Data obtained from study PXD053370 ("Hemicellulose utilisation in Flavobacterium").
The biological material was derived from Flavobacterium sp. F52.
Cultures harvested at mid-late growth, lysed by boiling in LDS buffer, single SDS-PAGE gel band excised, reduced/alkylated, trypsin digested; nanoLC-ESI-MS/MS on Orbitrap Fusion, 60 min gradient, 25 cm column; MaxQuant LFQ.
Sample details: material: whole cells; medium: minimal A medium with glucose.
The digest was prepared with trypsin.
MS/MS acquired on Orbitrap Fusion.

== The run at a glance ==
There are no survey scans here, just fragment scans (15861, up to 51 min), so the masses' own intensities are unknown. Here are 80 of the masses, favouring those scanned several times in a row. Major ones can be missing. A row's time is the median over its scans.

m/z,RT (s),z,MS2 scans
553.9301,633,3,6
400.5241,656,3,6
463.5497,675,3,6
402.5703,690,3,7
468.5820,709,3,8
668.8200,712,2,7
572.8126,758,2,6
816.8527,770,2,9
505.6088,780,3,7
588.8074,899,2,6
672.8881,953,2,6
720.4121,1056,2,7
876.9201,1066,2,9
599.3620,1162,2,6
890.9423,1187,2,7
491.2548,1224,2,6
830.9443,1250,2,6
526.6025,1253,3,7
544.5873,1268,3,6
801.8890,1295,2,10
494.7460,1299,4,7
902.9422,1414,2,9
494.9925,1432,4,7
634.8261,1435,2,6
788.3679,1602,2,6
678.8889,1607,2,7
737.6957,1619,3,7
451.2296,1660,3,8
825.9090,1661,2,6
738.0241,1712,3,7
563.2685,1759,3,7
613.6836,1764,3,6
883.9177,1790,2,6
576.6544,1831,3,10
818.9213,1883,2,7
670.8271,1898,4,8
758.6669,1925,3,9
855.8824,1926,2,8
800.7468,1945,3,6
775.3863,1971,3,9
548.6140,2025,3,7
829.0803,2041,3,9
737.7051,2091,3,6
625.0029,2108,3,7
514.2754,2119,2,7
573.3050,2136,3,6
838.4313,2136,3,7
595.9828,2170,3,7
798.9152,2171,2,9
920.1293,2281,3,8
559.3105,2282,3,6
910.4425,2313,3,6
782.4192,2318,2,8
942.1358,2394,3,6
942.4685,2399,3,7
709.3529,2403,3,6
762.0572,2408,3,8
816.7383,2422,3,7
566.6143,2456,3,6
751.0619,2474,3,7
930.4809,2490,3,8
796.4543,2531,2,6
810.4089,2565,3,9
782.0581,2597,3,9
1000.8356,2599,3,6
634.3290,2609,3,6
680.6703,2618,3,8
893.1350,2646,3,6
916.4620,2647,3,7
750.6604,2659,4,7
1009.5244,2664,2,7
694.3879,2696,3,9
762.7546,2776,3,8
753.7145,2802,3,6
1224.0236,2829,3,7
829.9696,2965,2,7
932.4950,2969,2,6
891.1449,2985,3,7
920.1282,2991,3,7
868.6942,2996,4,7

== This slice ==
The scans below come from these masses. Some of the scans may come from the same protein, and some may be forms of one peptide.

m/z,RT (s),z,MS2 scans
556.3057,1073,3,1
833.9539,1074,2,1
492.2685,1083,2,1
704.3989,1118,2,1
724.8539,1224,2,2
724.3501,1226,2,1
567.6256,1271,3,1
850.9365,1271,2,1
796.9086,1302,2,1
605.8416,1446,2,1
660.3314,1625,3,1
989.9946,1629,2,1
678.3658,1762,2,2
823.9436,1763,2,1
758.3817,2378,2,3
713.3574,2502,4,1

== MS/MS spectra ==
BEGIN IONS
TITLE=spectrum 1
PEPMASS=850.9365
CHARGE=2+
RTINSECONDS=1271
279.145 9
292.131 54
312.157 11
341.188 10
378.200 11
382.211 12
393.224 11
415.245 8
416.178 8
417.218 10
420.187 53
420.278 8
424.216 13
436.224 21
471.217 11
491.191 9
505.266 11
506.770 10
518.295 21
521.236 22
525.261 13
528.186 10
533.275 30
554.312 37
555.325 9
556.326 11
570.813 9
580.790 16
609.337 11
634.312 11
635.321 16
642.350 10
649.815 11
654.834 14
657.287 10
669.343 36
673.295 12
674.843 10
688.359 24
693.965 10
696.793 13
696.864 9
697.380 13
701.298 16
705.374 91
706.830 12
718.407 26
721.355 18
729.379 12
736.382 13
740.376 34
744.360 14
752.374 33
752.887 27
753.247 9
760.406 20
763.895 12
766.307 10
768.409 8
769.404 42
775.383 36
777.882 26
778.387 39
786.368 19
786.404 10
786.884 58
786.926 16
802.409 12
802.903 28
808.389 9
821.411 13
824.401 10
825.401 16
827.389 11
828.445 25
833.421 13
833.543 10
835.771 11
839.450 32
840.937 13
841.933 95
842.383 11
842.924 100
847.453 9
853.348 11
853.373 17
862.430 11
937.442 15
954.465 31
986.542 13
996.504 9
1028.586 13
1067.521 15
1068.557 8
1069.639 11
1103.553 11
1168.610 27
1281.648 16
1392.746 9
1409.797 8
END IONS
Candidate: YQQITLDVADRHNK (confidence 0.99)
Peak labels: 554.312 = y4, 669.343 = y5, 740.376 = y6, 839.450 = y7, 954.465 = y8, 1168.610 = y10, 705.374 = y12²⁺, 769.404 = y13²⁺, 292.131 = b2, 420.187 = b3, 533.275 = b4, 634.312 = b5, 862.430 = b7, 777.882 = b13²⁺, 937.442 = y8-NH3, 1392.746 = y12-NH3, 696.864 = y12-NH3²⁺, 760.406 = y13-H2O²⁺, 729.379 = b6-H2O, 841.933 = precursor-H2O²⁺, 778.387 = b13²⁺ 13C

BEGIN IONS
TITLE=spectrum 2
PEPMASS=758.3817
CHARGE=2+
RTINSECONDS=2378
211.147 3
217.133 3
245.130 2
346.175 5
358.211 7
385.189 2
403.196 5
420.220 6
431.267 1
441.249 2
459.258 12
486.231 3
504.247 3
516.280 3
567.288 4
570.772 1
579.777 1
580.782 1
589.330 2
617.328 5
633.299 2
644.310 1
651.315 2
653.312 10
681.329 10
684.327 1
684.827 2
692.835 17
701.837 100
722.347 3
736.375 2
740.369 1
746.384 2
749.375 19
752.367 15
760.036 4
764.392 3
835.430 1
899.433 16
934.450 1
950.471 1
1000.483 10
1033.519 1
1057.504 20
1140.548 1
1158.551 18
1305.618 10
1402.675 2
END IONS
Candidate: IPFTGTFANFSTGR (confidence 0.99)
Peak labels: 420.220 = y4, 567.288 = y5, 681.329 = y6, 752.367 = y7, 899.433 = y8, 1000.483 = y9, 1057.504 = y10, 1158.551 = y11, 579.777 = y11²⁺, 1305.618 = y12, 653.312 = y12²⁺, 1402.675 = y13, 701.837 = y13²⁺, 358.211 = b3, 459.258 = b4, 516.280 = b5, 617.328 = b6, 764.392 = b7, 835.430 = b8, 403.196 = y4-NH3, 1140.548 = y11-H2O, 570.772 = y11-H2O²⁺, 644.310 = y12-H2O²⁺, 692.835 = y13-H2O²⁺, 441.249 = b4-H2O, 746.384 = b7-H2O, 431.267 = a4, 589.330 = a6, 749.375 = precursor-H2O²⁺, 217.133 = int(PF-CO), 245.130 = int(PF), 346.175 = int(PFT), 504.247 = int(PFTGT), 651.315 = int(PFTGTF)

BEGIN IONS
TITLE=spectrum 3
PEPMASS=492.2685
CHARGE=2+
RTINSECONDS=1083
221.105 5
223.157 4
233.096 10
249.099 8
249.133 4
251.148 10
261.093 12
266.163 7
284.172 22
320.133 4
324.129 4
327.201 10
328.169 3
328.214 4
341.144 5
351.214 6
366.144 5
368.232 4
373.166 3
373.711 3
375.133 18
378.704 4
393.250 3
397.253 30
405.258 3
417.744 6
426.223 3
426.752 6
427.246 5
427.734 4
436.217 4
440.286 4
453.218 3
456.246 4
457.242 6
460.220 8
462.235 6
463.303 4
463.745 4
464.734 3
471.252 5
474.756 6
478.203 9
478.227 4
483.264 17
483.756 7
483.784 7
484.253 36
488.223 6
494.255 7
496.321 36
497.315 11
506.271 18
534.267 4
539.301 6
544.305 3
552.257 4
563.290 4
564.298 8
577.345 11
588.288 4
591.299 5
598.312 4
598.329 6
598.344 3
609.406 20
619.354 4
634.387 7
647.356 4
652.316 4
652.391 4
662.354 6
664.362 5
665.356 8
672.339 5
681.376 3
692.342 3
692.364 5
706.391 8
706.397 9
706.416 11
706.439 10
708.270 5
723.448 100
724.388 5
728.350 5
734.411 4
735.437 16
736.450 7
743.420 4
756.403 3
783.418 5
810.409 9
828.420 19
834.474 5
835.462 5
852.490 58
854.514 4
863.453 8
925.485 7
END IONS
Candidate: MENIVLHK (confidence 0.99)
Peak labels: 284.172 = y2, 397.253 = y3, 496.321 = y4, 609.406 = y5, 723.448 = y6, 852.490 = y7, 426.752 = y7²⁺, 261.093 = b2, 375.133 = b3, 488.223 = b4, 266.163 = y2-H2O, 706.416 = y6-NH3, 834.474 = y7-H2O, 835.462 = y7-NH3, 417.744 = y7-H2O²⁺, 233.096 = a2, 460.220 = a4, 483.264 = precursor-H2O²⁺, 483.756 = precursor-NH3²⁺, 223.157 = int(LH-CO), 251.148 = int(LH), 327.201 = int(NIV), 440.286 = int(NIVL), 456.246 = int(ENIV), 463.303 = int(IVLH)

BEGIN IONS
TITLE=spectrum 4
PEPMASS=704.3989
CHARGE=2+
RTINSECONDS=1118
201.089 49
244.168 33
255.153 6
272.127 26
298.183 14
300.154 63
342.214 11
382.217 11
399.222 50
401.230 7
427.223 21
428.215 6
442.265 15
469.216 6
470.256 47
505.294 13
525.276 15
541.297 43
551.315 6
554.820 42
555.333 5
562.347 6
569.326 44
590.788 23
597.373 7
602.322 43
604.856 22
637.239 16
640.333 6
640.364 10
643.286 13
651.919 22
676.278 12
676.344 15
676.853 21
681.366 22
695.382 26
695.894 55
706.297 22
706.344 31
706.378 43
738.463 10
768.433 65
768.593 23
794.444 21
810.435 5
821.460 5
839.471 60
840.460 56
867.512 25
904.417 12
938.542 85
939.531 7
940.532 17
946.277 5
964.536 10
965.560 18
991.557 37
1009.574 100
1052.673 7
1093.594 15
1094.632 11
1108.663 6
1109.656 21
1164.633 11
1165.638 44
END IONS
Candidate: GELVLKQNNPPAK (confidence 0.90)
Peak labels: 640.333 = y6, 1009.574 = y9, 505.294 = y9²⁺, 1108.663 = y10, 554.820 = y10²⁺, 300.154 = b3, 399.222 = b4, 1093.594 = b10, 695.382 = precursor-H2O²⁺, 695.894 = precursor-NH3²⁺

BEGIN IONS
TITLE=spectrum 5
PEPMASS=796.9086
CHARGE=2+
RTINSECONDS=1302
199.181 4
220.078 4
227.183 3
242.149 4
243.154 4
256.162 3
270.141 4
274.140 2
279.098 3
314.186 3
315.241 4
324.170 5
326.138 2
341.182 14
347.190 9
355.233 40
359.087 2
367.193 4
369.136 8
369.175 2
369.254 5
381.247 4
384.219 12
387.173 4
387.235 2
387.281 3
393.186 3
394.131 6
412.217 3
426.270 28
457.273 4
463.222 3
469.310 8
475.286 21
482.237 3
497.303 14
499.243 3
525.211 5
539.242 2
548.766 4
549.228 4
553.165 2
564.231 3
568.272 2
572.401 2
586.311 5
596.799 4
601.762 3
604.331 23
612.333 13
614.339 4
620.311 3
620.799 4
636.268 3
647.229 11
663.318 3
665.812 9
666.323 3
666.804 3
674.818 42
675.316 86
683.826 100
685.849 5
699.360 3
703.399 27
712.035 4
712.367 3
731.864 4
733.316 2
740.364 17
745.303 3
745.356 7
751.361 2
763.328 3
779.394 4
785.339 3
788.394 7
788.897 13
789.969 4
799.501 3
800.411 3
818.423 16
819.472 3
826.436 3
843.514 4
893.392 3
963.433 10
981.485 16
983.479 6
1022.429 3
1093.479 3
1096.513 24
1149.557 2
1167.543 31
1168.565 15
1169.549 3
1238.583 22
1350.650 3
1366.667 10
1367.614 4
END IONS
Candidate: LLQAADYDVTKAER (confidence 0.90)
Peak labels: 604.331 = y5, 703.399 = y6, 818.423 = y7, 981.485 = y8, 1096.513 = y9, 548.766 = y9²⁺, 1167.543 = y10, 1238.583 = y11, 1366.667 = y12, 683.826 = y12²⁺, 740.364 = y13²⁺, 355.233 = b3, 426.270 = b4, 497.303 = b5, 612.333 = b6, 800.411 = y7-H2O, 482.237 = y8-H2O²⁺, 1149.557 = y10-H2O, 674.818 = y12-H2O²⁺, 675.316 = y12-NH3²⁺, 731.864 = y13-NH3²⁺, 199.181 = a2, 469.310 = a5, 788.394 = precursor-NH3²⁺, 242.149 = int(LQ), 384.219 = int(LQAA)

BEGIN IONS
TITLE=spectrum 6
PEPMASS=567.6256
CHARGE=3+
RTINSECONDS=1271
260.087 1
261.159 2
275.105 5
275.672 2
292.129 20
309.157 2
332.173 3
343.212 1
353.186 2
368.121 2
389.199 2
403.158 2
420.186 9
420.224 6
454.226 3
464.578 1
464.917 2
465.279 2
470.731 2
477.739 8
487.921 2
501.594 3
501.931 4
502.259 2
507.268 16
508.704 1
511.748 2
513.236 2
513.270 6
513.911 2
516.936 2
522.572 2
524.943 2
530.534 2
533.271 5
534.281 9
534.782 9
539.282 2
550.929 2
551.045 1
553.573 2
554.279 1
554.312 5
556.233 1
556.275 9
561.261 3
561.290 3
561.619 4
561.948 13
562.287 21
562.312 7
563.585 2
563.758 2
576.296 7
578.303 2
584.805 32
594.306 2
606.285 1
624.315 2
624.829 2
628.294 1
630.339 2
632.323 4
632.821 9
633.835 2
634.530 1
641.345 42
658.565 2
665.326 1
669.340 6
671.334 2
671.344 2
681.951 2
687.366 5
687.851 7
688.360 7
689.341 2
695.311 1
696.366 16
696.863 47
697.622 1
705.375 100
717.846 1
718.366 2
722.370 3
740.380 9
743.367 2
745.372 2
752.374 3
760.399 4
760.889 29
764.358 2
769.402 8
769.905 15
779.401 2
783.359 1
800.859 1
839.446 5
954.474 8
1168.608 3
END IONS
Same neutral mass as scan 1, in a different charge state and at about the same time. Shared peaks include scan 1's y4, y5, y6, y7, y8, y10, y12²⁺ and y13²⁺.
Candidate: YQQITLDVADRHNK (confidence 0.99)
Peak labels: 261.159 = y2, 554.312 = y4, 669.340 = y5, 740.380 = y6, 839.446 = y7, 420.224 = y7²⁺, 954.474 = y8, 477.739 = y8²⁺, 534.281 = y9²⁺, 1168.608 = y10, 584.805 = y10²⁺, 641.345 = y11²⁺, 705.375 = y12²⁺, 769.402 = y13²⁺, 513.270 = y13³⁺, 292.129 = b2, 420.186 = b3, 533.271 = b4, 722.370 = y6-H2O, 576.296 = y10-NH3²⁺, 696.366 = y12-H2O²⁺, 696.863 = y12-NH3²⁺, 760.399 = y13-H2O²⁺, 760.889 = y13-NH3²⁺, 275.105 = b2-NH3, 403.158 = b3-NH3, 561.619 = precursor-H2O³⁺, 561.948 = precursor-NH3³⁺, 534.782 = y9²⁺ 13C, 562.287 = precursor-NH3³⁺ 13C, 769.905 = y13²⁺ 13C

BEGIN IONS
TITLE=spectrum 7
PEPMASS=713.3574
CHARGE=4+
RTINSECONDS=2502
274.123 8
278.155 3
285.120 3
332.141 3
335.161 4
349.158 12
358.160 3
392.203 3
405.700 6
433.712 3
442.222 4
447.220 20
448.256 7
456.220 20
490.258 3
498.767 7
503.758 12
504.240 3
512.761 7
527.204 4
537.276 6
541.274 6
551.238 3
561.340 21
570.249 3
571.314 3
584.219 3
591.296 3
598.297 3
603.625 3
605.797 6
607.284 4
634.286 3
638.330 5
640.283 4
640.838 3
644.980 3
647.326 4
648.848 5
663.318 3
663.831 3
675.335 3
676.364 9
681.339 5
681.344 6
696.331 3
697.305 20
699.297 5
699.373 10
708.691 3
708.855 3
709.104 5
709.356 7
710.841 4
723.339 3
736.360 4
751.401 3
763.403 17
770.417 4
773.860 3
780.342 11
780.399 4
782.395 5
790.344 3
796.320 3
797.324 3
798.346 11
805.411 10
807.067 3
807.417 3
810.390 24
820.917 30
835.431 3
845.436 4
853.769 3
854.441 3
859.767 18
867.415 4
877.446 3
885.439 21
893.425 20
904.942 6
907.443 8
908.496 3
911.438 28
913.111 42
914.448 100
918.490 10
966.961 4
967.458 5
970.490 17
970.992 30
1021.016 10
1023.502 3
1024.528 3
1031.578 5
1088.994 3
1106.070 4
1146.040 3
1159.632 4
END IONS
Candidate: IC(cam)ASHAGLTLGEDGATHQILEDIGLMK (confidence 0.99)
Peak labels: 278.155 = y2, 448.256 = y4, 561.340 = y5, 676.364 = y6, 805.411 = y7, 918.490 = y8, 1031.578 = y9, 1159.632 = y10, 648.848 = y11²⁺, 699.373 = y12²⁺, 490.258 = y13³⁺, 763.403 = y14²⁺, 820.917 = y15²⁺, 885.439 = y16²⁺, 970.490 = y18²⁺, 647.326 = y18³⁺, 1021.016 = y19²⁺, 1106.070 = y21²⁺, 807.067 = y23³⁺, 859.767 = y25³⁺, 913.111 = y26³⁺, 274.123 = b2, 640.283 = b6, 697.305 = b7, 349.158 = b7²⁺, 810.390 = b8, 405.700 = b8²⁺, 911.438 = b9, 456.220 = b9²⁺, 1024.528 = b10, 512.761 = b10²⁺, 541.274 = b11²⁺, 605.797 = b12²⁺, 663.318 = b13²⁺, 607.284 = b18³⁺, 966.961 = b19²⁺, 644.980 = b19³⁺, 1023.502 = b20²⁺, 571.314 = y10-H2O²⁺, 904.942 = y17-H2O²⁺, 551.238 = b5-H2O, 893.425 = b9-H2O, 447.220 = b9-H2O²⁺, 503.758 = b10-H2O²⁺, 782.395 = a8, 708.855 = precursor-H2O⁴⁺, 709.104 = precursor-NH3⁴⁺, 358.160 = int(LED), 709.356 = precursor-NH3⁴⁺ 13C, 967.458 = b19²⁺ 13C, 970.992 = y18²⁺ 13C

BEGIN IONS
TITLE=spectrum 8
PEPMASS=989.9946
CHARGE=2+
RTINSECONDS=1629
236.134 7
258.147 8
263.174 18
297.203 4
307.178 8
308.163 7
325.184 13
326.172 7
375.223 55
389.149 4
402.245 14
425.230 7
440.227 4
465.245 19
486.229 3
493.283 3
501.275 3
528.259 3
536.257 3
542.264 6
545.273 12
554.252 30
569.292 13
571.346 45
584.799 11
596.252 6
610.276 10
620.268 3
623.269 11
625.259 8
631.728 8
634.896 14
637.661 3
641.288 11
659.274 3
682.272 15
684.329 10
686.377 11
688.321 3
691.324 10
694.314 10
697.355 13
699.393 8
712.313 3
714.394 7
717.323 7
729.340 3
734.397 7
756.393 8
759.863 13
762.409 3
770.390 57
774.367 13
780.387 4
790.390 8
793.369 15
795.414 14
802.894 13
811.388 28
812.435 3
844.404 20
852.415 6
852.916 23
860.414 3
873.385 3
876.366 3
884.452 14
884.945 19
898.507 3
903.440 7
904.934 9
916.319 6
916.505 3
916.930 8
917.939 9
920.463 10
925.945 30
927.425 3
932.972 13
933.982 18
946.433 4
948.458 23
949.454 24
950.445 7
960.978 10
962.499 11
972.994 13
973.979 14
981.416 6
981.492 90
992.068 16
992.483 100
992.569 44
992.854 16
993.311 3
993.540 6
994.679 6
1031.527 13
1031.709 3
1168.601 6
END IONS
Candidate: NPLDNSAVHPEAYPVVEK (confidence 0.99)
Peak labels: 375.223 = y3, 571.346 = y5, 734.397 = y6, 1031.527 = y9, 1168.601 = y10, 584.799 = y10²⁺, 770.390 = y14²⁺, 884.452 = y16²⁺, 932.972 = y17²⁺, 325.184 = b3, 554.252 = b5, 641.288 = b6, 712.313 = b7, 811.388 = b8, 948.458 = b9, 802.894 = b15²⁺, 852.415 = b16²⁺, 916.930 = b17²⁺, 258.147 = y2-H2O, 307.178 = b3-H2O, 308.163 = b3-NH3, 623.269 = b6-H2O, 694.314 = b7-H2O, 793.369 = b8-H2O, 684.329 = a7, 981.492 = precursor-NH3²⁺, 326.172 = int(PLD), 949.454 = b9 13C

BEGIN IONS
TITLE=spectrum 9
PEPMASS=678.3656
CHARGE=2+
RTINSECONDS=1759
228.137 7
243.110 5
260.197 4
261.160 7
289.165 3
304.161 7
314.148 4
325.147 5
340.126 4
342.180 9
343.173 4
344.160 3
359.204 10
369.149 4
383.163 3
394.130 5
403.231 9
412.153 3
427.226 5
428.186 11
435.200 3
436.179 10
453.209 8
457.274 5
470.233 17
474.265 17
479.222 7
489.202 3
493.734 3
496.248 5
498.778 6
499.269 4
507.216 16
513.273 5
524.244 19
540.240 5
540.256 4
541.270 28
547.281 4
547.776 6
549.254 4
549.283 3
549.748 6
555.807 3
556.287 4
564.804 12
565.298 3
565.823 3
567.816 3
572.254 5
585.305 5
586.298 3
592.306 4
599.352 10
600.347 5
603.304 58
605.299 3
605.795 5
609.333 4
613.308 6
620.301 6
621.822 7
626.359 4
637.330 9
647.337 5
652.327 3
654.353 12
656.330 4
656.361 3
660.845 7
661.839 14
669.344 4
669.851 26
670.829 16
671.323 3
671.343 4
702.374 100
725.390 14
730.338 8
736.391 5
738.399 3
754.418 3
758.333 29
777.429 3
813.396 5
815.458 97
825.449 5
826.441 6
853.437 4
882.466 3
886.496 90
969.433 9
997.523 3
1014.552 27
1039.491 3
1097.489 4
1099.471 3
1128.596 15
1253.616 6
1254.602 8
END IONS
Candidate: LNNQAIVEAVER (confidence 0.99)
Peak labels: 304.161 = y2, 403.231 = y3, 474.265 = y4, 603.304 = y5, 702.374 = y6, 815.458 = y7, 886.496 = y8, 1014.552 = y9, 1128.596 = y10, 564.804 = y10²⁺, 621.822 = y11²⁺, 342.180 = b3, 470.233 = b4, 541.270 = b5, 654.353 = b6, 882.466 = b8, 997.523 = y9-NH3, 498.778 = y9-H2O²⁺, 499.269 = y9-NH3²⁺, 556.287 = y10-NH3²⁺, 613.308 = y11-NH3²⁺, 325.147 = b3-NH3, 453.209 = b4-NH3, 524.244 = b5-NH3, 637.330 = b6-NH3, 736.391 = b7-NH3, 513.273 = a5, 626.359 = a6, 669.851 = precursor-NH3²⁺, 243.110 = int(NQ), 427.226 = int(NQAI), 428.186 = int(NNQA)

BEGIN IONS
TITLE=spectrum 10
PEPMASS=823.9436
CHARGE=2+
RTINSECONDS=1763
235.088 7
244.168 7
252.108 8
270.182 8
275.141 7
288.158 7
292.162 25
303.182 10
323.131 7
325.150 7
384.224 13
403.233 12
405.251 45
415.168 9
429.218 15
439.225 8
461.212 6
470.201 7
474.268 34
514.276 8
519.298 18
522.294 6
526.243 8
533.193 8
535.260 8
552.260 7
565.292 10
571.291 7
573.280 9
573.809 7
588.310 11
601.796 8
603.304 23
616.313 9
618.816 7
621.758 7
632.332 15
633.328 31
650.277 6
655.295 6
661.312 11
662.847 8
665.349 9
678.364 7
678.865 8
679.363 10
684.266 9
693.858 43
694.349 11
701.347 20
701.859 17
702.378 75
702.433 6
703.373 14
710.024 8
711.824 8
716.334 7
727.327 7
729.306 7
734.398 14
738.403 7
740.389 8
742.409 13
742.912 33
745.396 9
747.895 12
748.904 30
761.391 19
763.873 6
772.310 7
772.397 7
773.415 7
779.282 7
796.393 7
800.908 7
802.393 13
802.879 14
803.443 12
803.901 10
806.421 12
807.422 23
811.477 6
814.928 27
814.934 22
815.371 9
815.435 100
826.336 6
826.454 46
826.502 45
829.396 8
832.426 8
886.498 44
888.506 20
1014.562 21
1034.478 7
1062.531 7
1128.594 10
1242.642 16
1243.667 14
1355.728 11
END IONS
Relative to scan 9, the neutral mass is about 291.16 Da heavier. Recurring here: scan 9's y3, y4, y5, y6, y8, y9 and y10. Shifted by that mass: that scan's b3 to 633.328 (b5 here), b4 to 761.391 (b6 here), b5 to 832.426 (b7 here).
Candidate: YKLNNQAIVEAVER (confidence 0.99)
Peak labels: 403.233 = y3, 474.268 = y4, 603.304 = y5, 702.378 = y6, 886.498 = y8, 1014.562 = y9, 1128.594 = y10, 1242.642 = y11, 1355.728 = y12, 678.364 = y12²⁺, 742.409 = y13²⁺, 292.162 = b2, 405.251 = b3, 519.298 = b4, 633.328 = b5, 761.391 = b6, 832.426 = b7, 275.141 = b2-NH3, 616.313 = b5-NH3, 514.276 = b9-NH3²⁺, 814.934 = precursor-H2O²⁺, 815.435 = precursor-NH3²⁺, 678.865 = y12²⁺ 13C, 679.363 = y12²⁺ 13C2

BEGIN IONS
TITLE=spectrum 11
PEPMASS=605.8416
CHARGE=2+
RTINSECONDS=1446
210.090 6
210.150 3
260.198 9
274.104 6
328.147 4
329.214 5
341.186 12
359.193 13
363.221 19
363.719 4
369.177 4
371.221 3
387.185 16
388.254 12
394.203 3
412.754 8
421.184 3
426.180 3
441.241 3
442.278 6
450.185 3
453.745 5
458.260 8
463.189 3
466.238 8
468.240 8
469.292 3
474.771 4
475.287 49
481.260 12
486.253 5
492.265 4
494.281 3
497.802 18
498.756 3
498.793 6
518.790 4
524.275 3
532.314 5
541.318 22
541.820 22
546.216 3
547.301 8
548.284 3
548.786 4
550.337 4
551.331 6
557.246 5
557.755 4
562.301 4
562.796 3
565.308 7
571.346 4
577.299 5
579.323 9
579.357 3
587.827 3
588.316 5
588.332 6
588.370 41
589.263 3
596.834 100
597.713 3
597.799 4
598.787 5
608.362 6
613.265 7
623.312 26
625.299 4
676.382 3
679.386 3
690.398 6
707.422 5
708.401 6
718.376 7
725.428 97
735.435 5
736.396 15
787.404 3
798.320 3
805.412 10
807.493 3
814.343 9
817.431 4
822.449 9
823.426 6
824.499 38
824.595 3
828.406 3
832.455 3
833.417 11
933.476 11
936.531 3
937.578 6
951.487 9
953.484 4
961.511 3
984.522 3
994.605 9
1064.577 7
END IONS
Candidate: ESGLVHISQLK (confidence 0.99)
Peak labels: 260.198 = y2, 388.254 = y3, 475.287 = y4, 588.370 = y5, 725.428 = y6, 363.221 = y6²⁺, 824.499 = y7, 412.754 = y7²⁺, 937.578 = y8, 469.292 = y8²⁺, 994.605 = y9, 497.802 = y9²⁺, 541.318 = y10²⁺, 274.104 = b3, 387.185 = b4, 486.253 = b5, 623.312 = b6, 736.396 = b7, 823.426 = b8, 951.487 = b9, 1064.577 = b10, 458.260 = y4-NH3, 571.346 = y5-NH3, 707.422 = y6-H2O, 708.401 = y6-NH3, 532.314 = y10-H2O²⁺, 369.177 = b4-H2O, 468.240 = b5-H2O, 718.376 = b7-H2O, 805.412 = b8-H2O, 933.476 = b9-H2O, 524.275 = b10-NH3²⁺, 359.193 = a4, 596.834 = precursor-H2O²⁺, 466.238 = int(HISQ), 541.820 = y10²⁺ 13C

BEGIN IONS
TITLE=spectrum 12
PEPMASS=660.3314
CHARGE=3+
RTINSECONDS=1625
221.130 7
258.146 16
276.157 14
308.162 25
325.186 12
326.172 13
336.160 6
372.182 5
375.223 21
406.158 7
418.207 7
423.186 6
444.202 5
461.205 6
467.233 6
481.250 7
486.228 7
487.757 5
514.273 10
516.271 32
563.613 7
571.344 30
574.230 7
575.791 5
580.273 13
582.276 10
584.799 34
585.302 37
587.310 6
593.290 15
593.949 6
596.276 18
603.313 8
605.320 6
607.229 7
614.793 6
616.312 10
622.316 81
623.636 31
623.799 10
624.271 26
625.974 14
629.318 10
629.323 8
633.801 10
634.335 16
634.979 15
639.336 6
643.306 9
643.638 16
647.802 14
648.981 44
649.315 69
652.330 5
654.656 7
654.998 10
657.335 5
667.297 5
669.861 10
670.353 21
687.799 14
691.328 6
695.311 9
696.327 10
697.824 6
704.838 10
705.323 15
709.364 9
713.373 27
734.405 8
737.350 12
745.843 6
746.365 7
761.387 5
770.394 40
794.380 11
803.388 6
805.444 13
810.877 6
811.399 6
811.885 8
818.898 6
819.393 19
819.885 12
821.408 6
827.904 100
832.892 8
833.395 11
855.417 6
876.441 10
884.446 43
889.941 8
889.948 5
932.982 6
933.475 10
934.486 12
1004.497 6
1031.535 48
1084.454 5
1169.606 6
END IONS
Same neutral mass as scan 8, in a different charge state and at about the same time. Shared peaks include scan 8's y3, y5, y6, y9, y10²⁺, y14²⁺, y16²⁺ and y17²⁺.
Candidate: NPLDNSAVHPEAYPVVEK (confidence 0.99)
Peak labels: 276.157 = y2, 375.223 = y3, 571.344 = y5, 734.405 = y6, 805.444 = y7, 934.486 = y8, 1031.535 = y9, 516.271 = y9²⁺, 584.799 = y10²⁺, 634.335 = y11²⁺, 669.861 = y12²⁺, 713.373 = y13²⁺, 770.394 = y14²⁺, 827.904 = y15²⁺, 884.446 = y16²⁺, 932.982 = y17²⁺, 622.316 = y17³⁺, 325.186 = b3, 811.399 = b8, 704.838 = b13²⁺, 258.146 = y2-H2O, 575.791 = y10-H2O²⁺, 761.387 = y14-H2O²⁺, 818.898 = y15-H2O²⁺, 819.393 = y15-NH3²⁺, 308.162 = b3-NH3, 423.186 = b4-NH3, 624.271 = b6-NH3, 654.656 = precursor-NH3³⁺, 326.172 = int(PLD), 461.205 = int(PEAY), 585.302 = y10²⁺ 13C, 933.475 = y17²⁺ 13C

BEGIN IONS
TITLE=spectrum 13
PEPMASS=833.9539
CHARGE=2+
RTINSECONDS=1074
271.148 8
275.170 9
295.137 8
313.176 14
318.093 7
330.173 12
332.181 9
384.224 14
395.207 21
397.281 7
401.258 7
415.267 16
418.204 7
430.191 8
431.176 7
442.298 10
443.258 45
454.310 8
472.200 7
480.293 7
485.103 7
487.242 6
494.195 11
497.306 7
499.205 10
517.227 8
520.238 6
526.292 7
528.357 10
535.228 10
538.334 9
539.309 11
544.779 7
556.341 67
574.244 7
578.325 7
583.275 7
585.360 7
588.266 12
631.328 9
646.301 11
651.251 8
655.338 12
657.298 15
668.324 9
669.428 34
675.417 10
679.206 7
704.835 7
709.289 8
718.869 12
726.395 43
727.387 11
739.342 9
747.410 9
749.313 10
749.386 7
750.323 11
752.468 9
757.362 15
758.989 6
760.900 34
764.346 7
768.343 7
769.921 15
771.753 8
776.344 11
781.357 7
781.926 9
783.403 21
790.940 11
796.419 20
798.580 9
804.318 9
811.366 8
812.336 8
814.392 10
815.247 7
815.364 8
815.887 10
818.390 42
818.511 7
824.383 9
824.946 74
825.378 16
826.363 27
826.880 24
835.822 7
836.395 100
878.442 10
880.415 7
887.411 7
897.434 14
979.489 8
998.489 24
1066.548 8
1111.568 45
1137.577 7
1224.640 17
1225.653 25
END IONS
Candidate: SKNIILTNQEIEHK (confidence 0.99)
Peak labels: 526.292 = y4, 655.338 = y5, 783.403 = y6, 897.434 = y7, 998.489 = y8, 1111.568 = y9, 1224.640 = y10, 726.395 = y12²⁺, 330.173 = b3, 443.258 = b4, 556.341 = b5, 669.428 = b6, 760.900 = b13²⁺, 395.207 = y3-H2O, 880.415 = y7-NH3, 781.926 = y13-NH3²⁺, 538.334 = b5-H2O, 539.309 = b5-NH3, 752.468 = b7-H2O, 415.267 = a4, 824.946 = precursor-H2O²⁺

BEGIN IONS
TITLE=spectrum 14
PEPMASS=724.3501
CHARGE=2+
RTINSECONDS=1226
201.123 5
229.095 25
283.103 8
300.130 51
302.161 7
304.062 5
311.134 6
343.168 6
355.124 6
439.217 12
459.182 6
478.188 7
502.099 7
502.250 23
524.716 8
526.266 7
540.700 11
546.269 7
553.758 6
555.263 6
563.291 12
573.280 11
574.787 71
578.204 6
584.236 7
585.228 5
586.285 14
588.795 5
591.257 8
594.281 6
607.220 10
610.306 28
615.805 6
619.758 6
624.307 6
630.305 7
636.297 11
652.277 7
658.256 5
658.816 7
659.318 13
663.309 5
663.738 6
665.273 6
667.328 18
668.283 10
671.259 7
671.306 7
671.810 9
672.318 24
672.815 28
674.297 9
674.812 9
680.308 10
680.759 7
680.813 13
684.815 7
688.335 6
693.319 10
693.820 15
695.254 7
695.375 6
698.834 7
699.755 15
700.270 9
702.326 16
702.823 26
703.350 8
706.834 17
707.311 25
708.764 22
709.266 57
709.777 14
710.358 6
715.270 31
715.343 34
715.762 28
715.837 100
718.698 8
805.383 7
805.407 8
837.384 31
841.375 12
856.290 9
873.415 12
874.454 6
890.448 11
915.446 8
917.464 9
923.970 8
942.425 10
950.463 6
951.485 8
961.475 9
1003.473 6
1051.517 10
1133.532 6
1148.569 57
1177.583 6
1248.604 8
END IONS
Candidate: NNAPTINHFYEK (confidence 0.99)
Peak labels: 439.217 = y3, 586.285 = y4, 837.384 = y6, 950.463 = y7, 1051.517 = y8, 526.266 = y8²⁺, 1148.569 = y9, 574.787 = y9²⁺, 610.306 = y10²⁺, 667.328 = y11²⁺, 229.095 = b2, 300.130 = b3, 658.816 = y11-NH3²⁺, 283.103 = b3-NH3, 594.281 = b6-NH3, 715.343 = precursor-H2O²⁺, 715.837 = precursor-NH3²⁺, 563.291 = int(PTINH), 710.358 = int(PTINHF)

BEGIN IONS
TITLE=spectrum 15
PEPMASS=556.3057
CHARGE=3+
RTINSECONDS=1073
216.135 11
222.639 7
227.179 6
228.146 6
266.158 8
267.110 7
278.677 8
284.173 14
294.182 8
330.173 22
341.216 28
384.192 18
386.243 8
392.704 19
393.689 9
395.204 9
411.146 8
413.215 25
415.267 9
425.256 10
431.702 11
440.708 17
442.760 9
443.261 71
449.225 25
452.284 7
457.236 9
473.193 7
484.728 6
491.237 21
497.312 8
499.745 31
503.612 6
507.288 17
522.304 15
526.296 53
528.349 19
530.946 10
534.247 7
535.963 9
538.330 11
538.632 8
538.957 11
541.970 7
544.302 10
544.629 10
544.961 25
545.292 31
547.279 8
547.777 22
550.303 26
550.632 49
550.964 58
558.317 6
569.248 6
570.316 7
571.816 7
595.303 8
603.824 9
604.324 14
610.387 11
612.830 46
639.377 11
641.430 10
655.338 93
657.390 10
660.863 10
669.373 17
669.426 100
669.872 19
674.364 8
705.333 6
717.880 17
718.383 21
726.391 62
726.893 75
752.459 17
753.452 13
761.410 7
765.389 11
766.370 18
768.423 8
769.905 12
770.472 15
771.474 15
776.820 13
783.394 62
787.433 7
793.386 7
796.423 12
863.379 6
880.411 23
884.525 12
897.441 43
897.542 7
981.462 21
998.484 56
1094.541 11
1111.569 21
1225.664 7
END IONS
The same neutral mass as scan 13, in a different charge state and at about the same time. The peaks in common include scan 13's b6, y4, y5, y6, y7, y8, y9 and y12²⁺.
Candidate: SKNIILTNQEIEHK (confidence 0.99)
Peak labels: 284.173 = y2, 413.215 = y3, 526.296 = y4, 655.338 = y5, 783.394 = y6, 897.441 = y7, 449.225 = y7²⁺, 998.484 = y8, 499.745 = y8²⁺, 1111.569 = y9, 612.830 = y10²⁺, 669.373 = y11²⁺, 726.391 = y12²⁺, 216.135 = b2, 330.173 = b3, 443.261 = b4, 278.677 = b5²⁺, 669.426 = b6, 770.472 = b7, 884.525 = b8, 442.760 = b8²⁺, 266.158 = y2-H2O, 395.204 = y3-H2O, 765.389 = y6-H2O, 766.370 = y6-NH3, 880.411 = y7-NH3, 440.708 = y7-NH3²⁺, 981.462 = y8-NH3, 491.237 = y8-NH3²⁺, 1094.541 = y9-NH3, 547.279 = y9-H2O²⁺, 547.777 = y9-NH3²⁺, 603.824 = y10-H2O²⁺, 604.324 = y10-NH3²⁺, 660.863 = y11-NH3²⁺, 717.880 = y12-NH3²⁺, 425.256 = b4-H2O, 538.330 = b5-H2O, 752.459 = b7-H2O, 753.452 = b7-NH3, 415.267 = a4, 641.430 = a6, 550.303 = precursor-H2O³⁺, 550.632 = precursor-NH3³⁺, 267.110 = int(EH), 341.216 = int(NII), 457.236 = int(LTNQ), 550.964 = precursor-NH3³⁺ 13C, 669.872 = y11²⁺ 13C, 718.383 = y12-NH3²⁺ 13C, 726.893 = y12²⁺ 13C

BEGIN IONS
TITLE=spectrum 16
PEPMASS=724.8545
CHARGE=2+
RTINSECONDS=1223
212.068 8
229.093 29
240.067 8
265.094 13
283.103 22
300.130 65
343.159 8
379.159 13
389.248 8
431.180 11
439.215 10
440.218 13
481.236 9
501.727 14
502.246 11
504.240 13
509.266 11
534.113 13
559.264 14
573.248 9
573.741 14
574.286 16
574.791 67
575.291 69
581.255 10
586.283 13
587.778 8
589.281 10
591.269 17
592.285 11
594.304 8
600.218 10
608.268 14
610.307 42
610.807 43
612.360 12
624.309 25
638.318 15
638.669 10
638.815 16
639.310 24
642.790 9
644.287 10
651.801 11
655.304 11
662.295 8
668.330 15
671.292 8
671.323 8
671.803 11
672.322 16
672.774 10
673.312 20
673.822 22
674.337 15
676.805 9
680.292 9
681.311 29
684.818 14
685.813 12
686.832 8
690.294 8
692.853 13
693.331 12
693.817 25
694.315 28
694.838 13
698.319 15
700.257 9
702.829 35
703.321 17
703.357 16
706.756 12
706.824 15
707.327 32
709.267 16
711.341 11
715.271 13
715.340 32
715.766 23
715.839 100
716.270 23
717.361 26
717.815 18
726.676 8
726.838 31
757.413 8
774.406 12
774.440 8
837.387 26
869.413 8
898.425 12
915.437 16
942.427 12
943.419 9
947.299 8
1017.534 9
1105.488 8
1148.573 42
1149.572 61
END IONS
Candidate: NNAPTINHFYEK via the M+1 peak (confidence 0.50)
Peak labels: 439.215 = y3, 586.283 = y4, 837.387 = y6, 1148.573 = y9, 574.791 = y9²⁺, 610.307 = y10²⁺, 229.093 = b2, 300.130 = b3, 212.068 = b2-NH3, 283.103 = b3-NH3, 642.790 = b11-NH3²⁺, 715.340 = precursor-H2O²⁺, 715.839 = precursor-NH3²⁺, 575.291 = y9²⁺ 13C, 610.807 = y10²⁺ 13C, 1149.572 = y9 13C

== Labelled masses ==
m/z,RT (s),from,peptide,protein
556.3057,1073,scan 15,SKNIILTNQEIEHK,-
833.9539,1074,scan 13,SKNIILTNQEIEHK,-
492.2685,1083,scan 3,MENIVLHK,"Quercetin 2,3-dioxygenase (A0AAC9GIC2)"
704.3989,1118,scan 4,GELVLKQNNPPAK,-
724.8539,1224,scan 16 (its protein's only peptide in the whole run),NNAPTINHFYEK via the M+1 peak (only a guess),"HD domain-containing protein (A0ABY0LBU3), if the peptide is right (rests on one peptide)"
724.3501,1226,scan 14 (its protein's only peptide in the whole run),NNAPTINHFYEK,HD domain-containing protein (A0ABY0LBU3) (rests on one peptide)
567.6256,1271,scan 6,YQQITLDVADRHNK,"Quercetin 2,3-dioxygenase (A0AAC9GIC2)"
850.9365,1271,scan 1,YQQITLDVADRHNK,"Quercetin 2,3-dioxygenase (A0AAC9GIC2)"
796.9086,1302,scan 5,LLQAADYDVTKAER,-
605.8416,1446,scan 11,ESGLVHISQLK,S1 motif domain-containing protein (A0ABY0LB81)
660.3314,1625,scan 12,NPLDNSAVHPEAYPVVEK,S1 motif domain-containing protein (A0ABY0LB81)
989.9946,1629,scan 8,NPLDNSAVHPEAYPVVEK,S1 motif domain-containing protein (A0ABY0LB81)
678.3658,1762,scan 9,LNNQAIVEAVER,"Transketolase, central region (A0A444VW95)"
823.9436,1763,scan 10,YKLNNQAIVEAVER,"Transketolase, central region (A0A444VW95)"
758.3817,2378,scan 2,IPFTGTFANFSTGR,"Transketolase, central region (A0A444VW95)"
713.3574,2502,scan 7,IC(cam)ASHAGLTLGEDGATHQILEDIGLMK,"Transketolase, central region (A0A444VW95)"

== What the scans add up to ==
- Scans 1, 3 and 6: 2 peptides of Quercetin 2,3-dioxygenase (yhhW_1, A0AAC9GIC2, Flavobacterium anhuiense). These scans cover residues 1-8 and 132-145 of its 238 residues.
- Scans 2, 7, 9 and 10: 4 peptides of Transketolase, central region (NU08_3296, A0A444VW95, Flavobacterium anhuiense). These scans cover residues 77-90, 108-134 and 299-312 of its 317 residues.
- Scans 8, 11 and 12: 2 peptides of S1 motif domain-containing protein (SAMN02927916_0890, A0ABY0LB81, Flavobacterium anhuiense). These scans cover residues 547-564 and 660-670 of its 707 residues.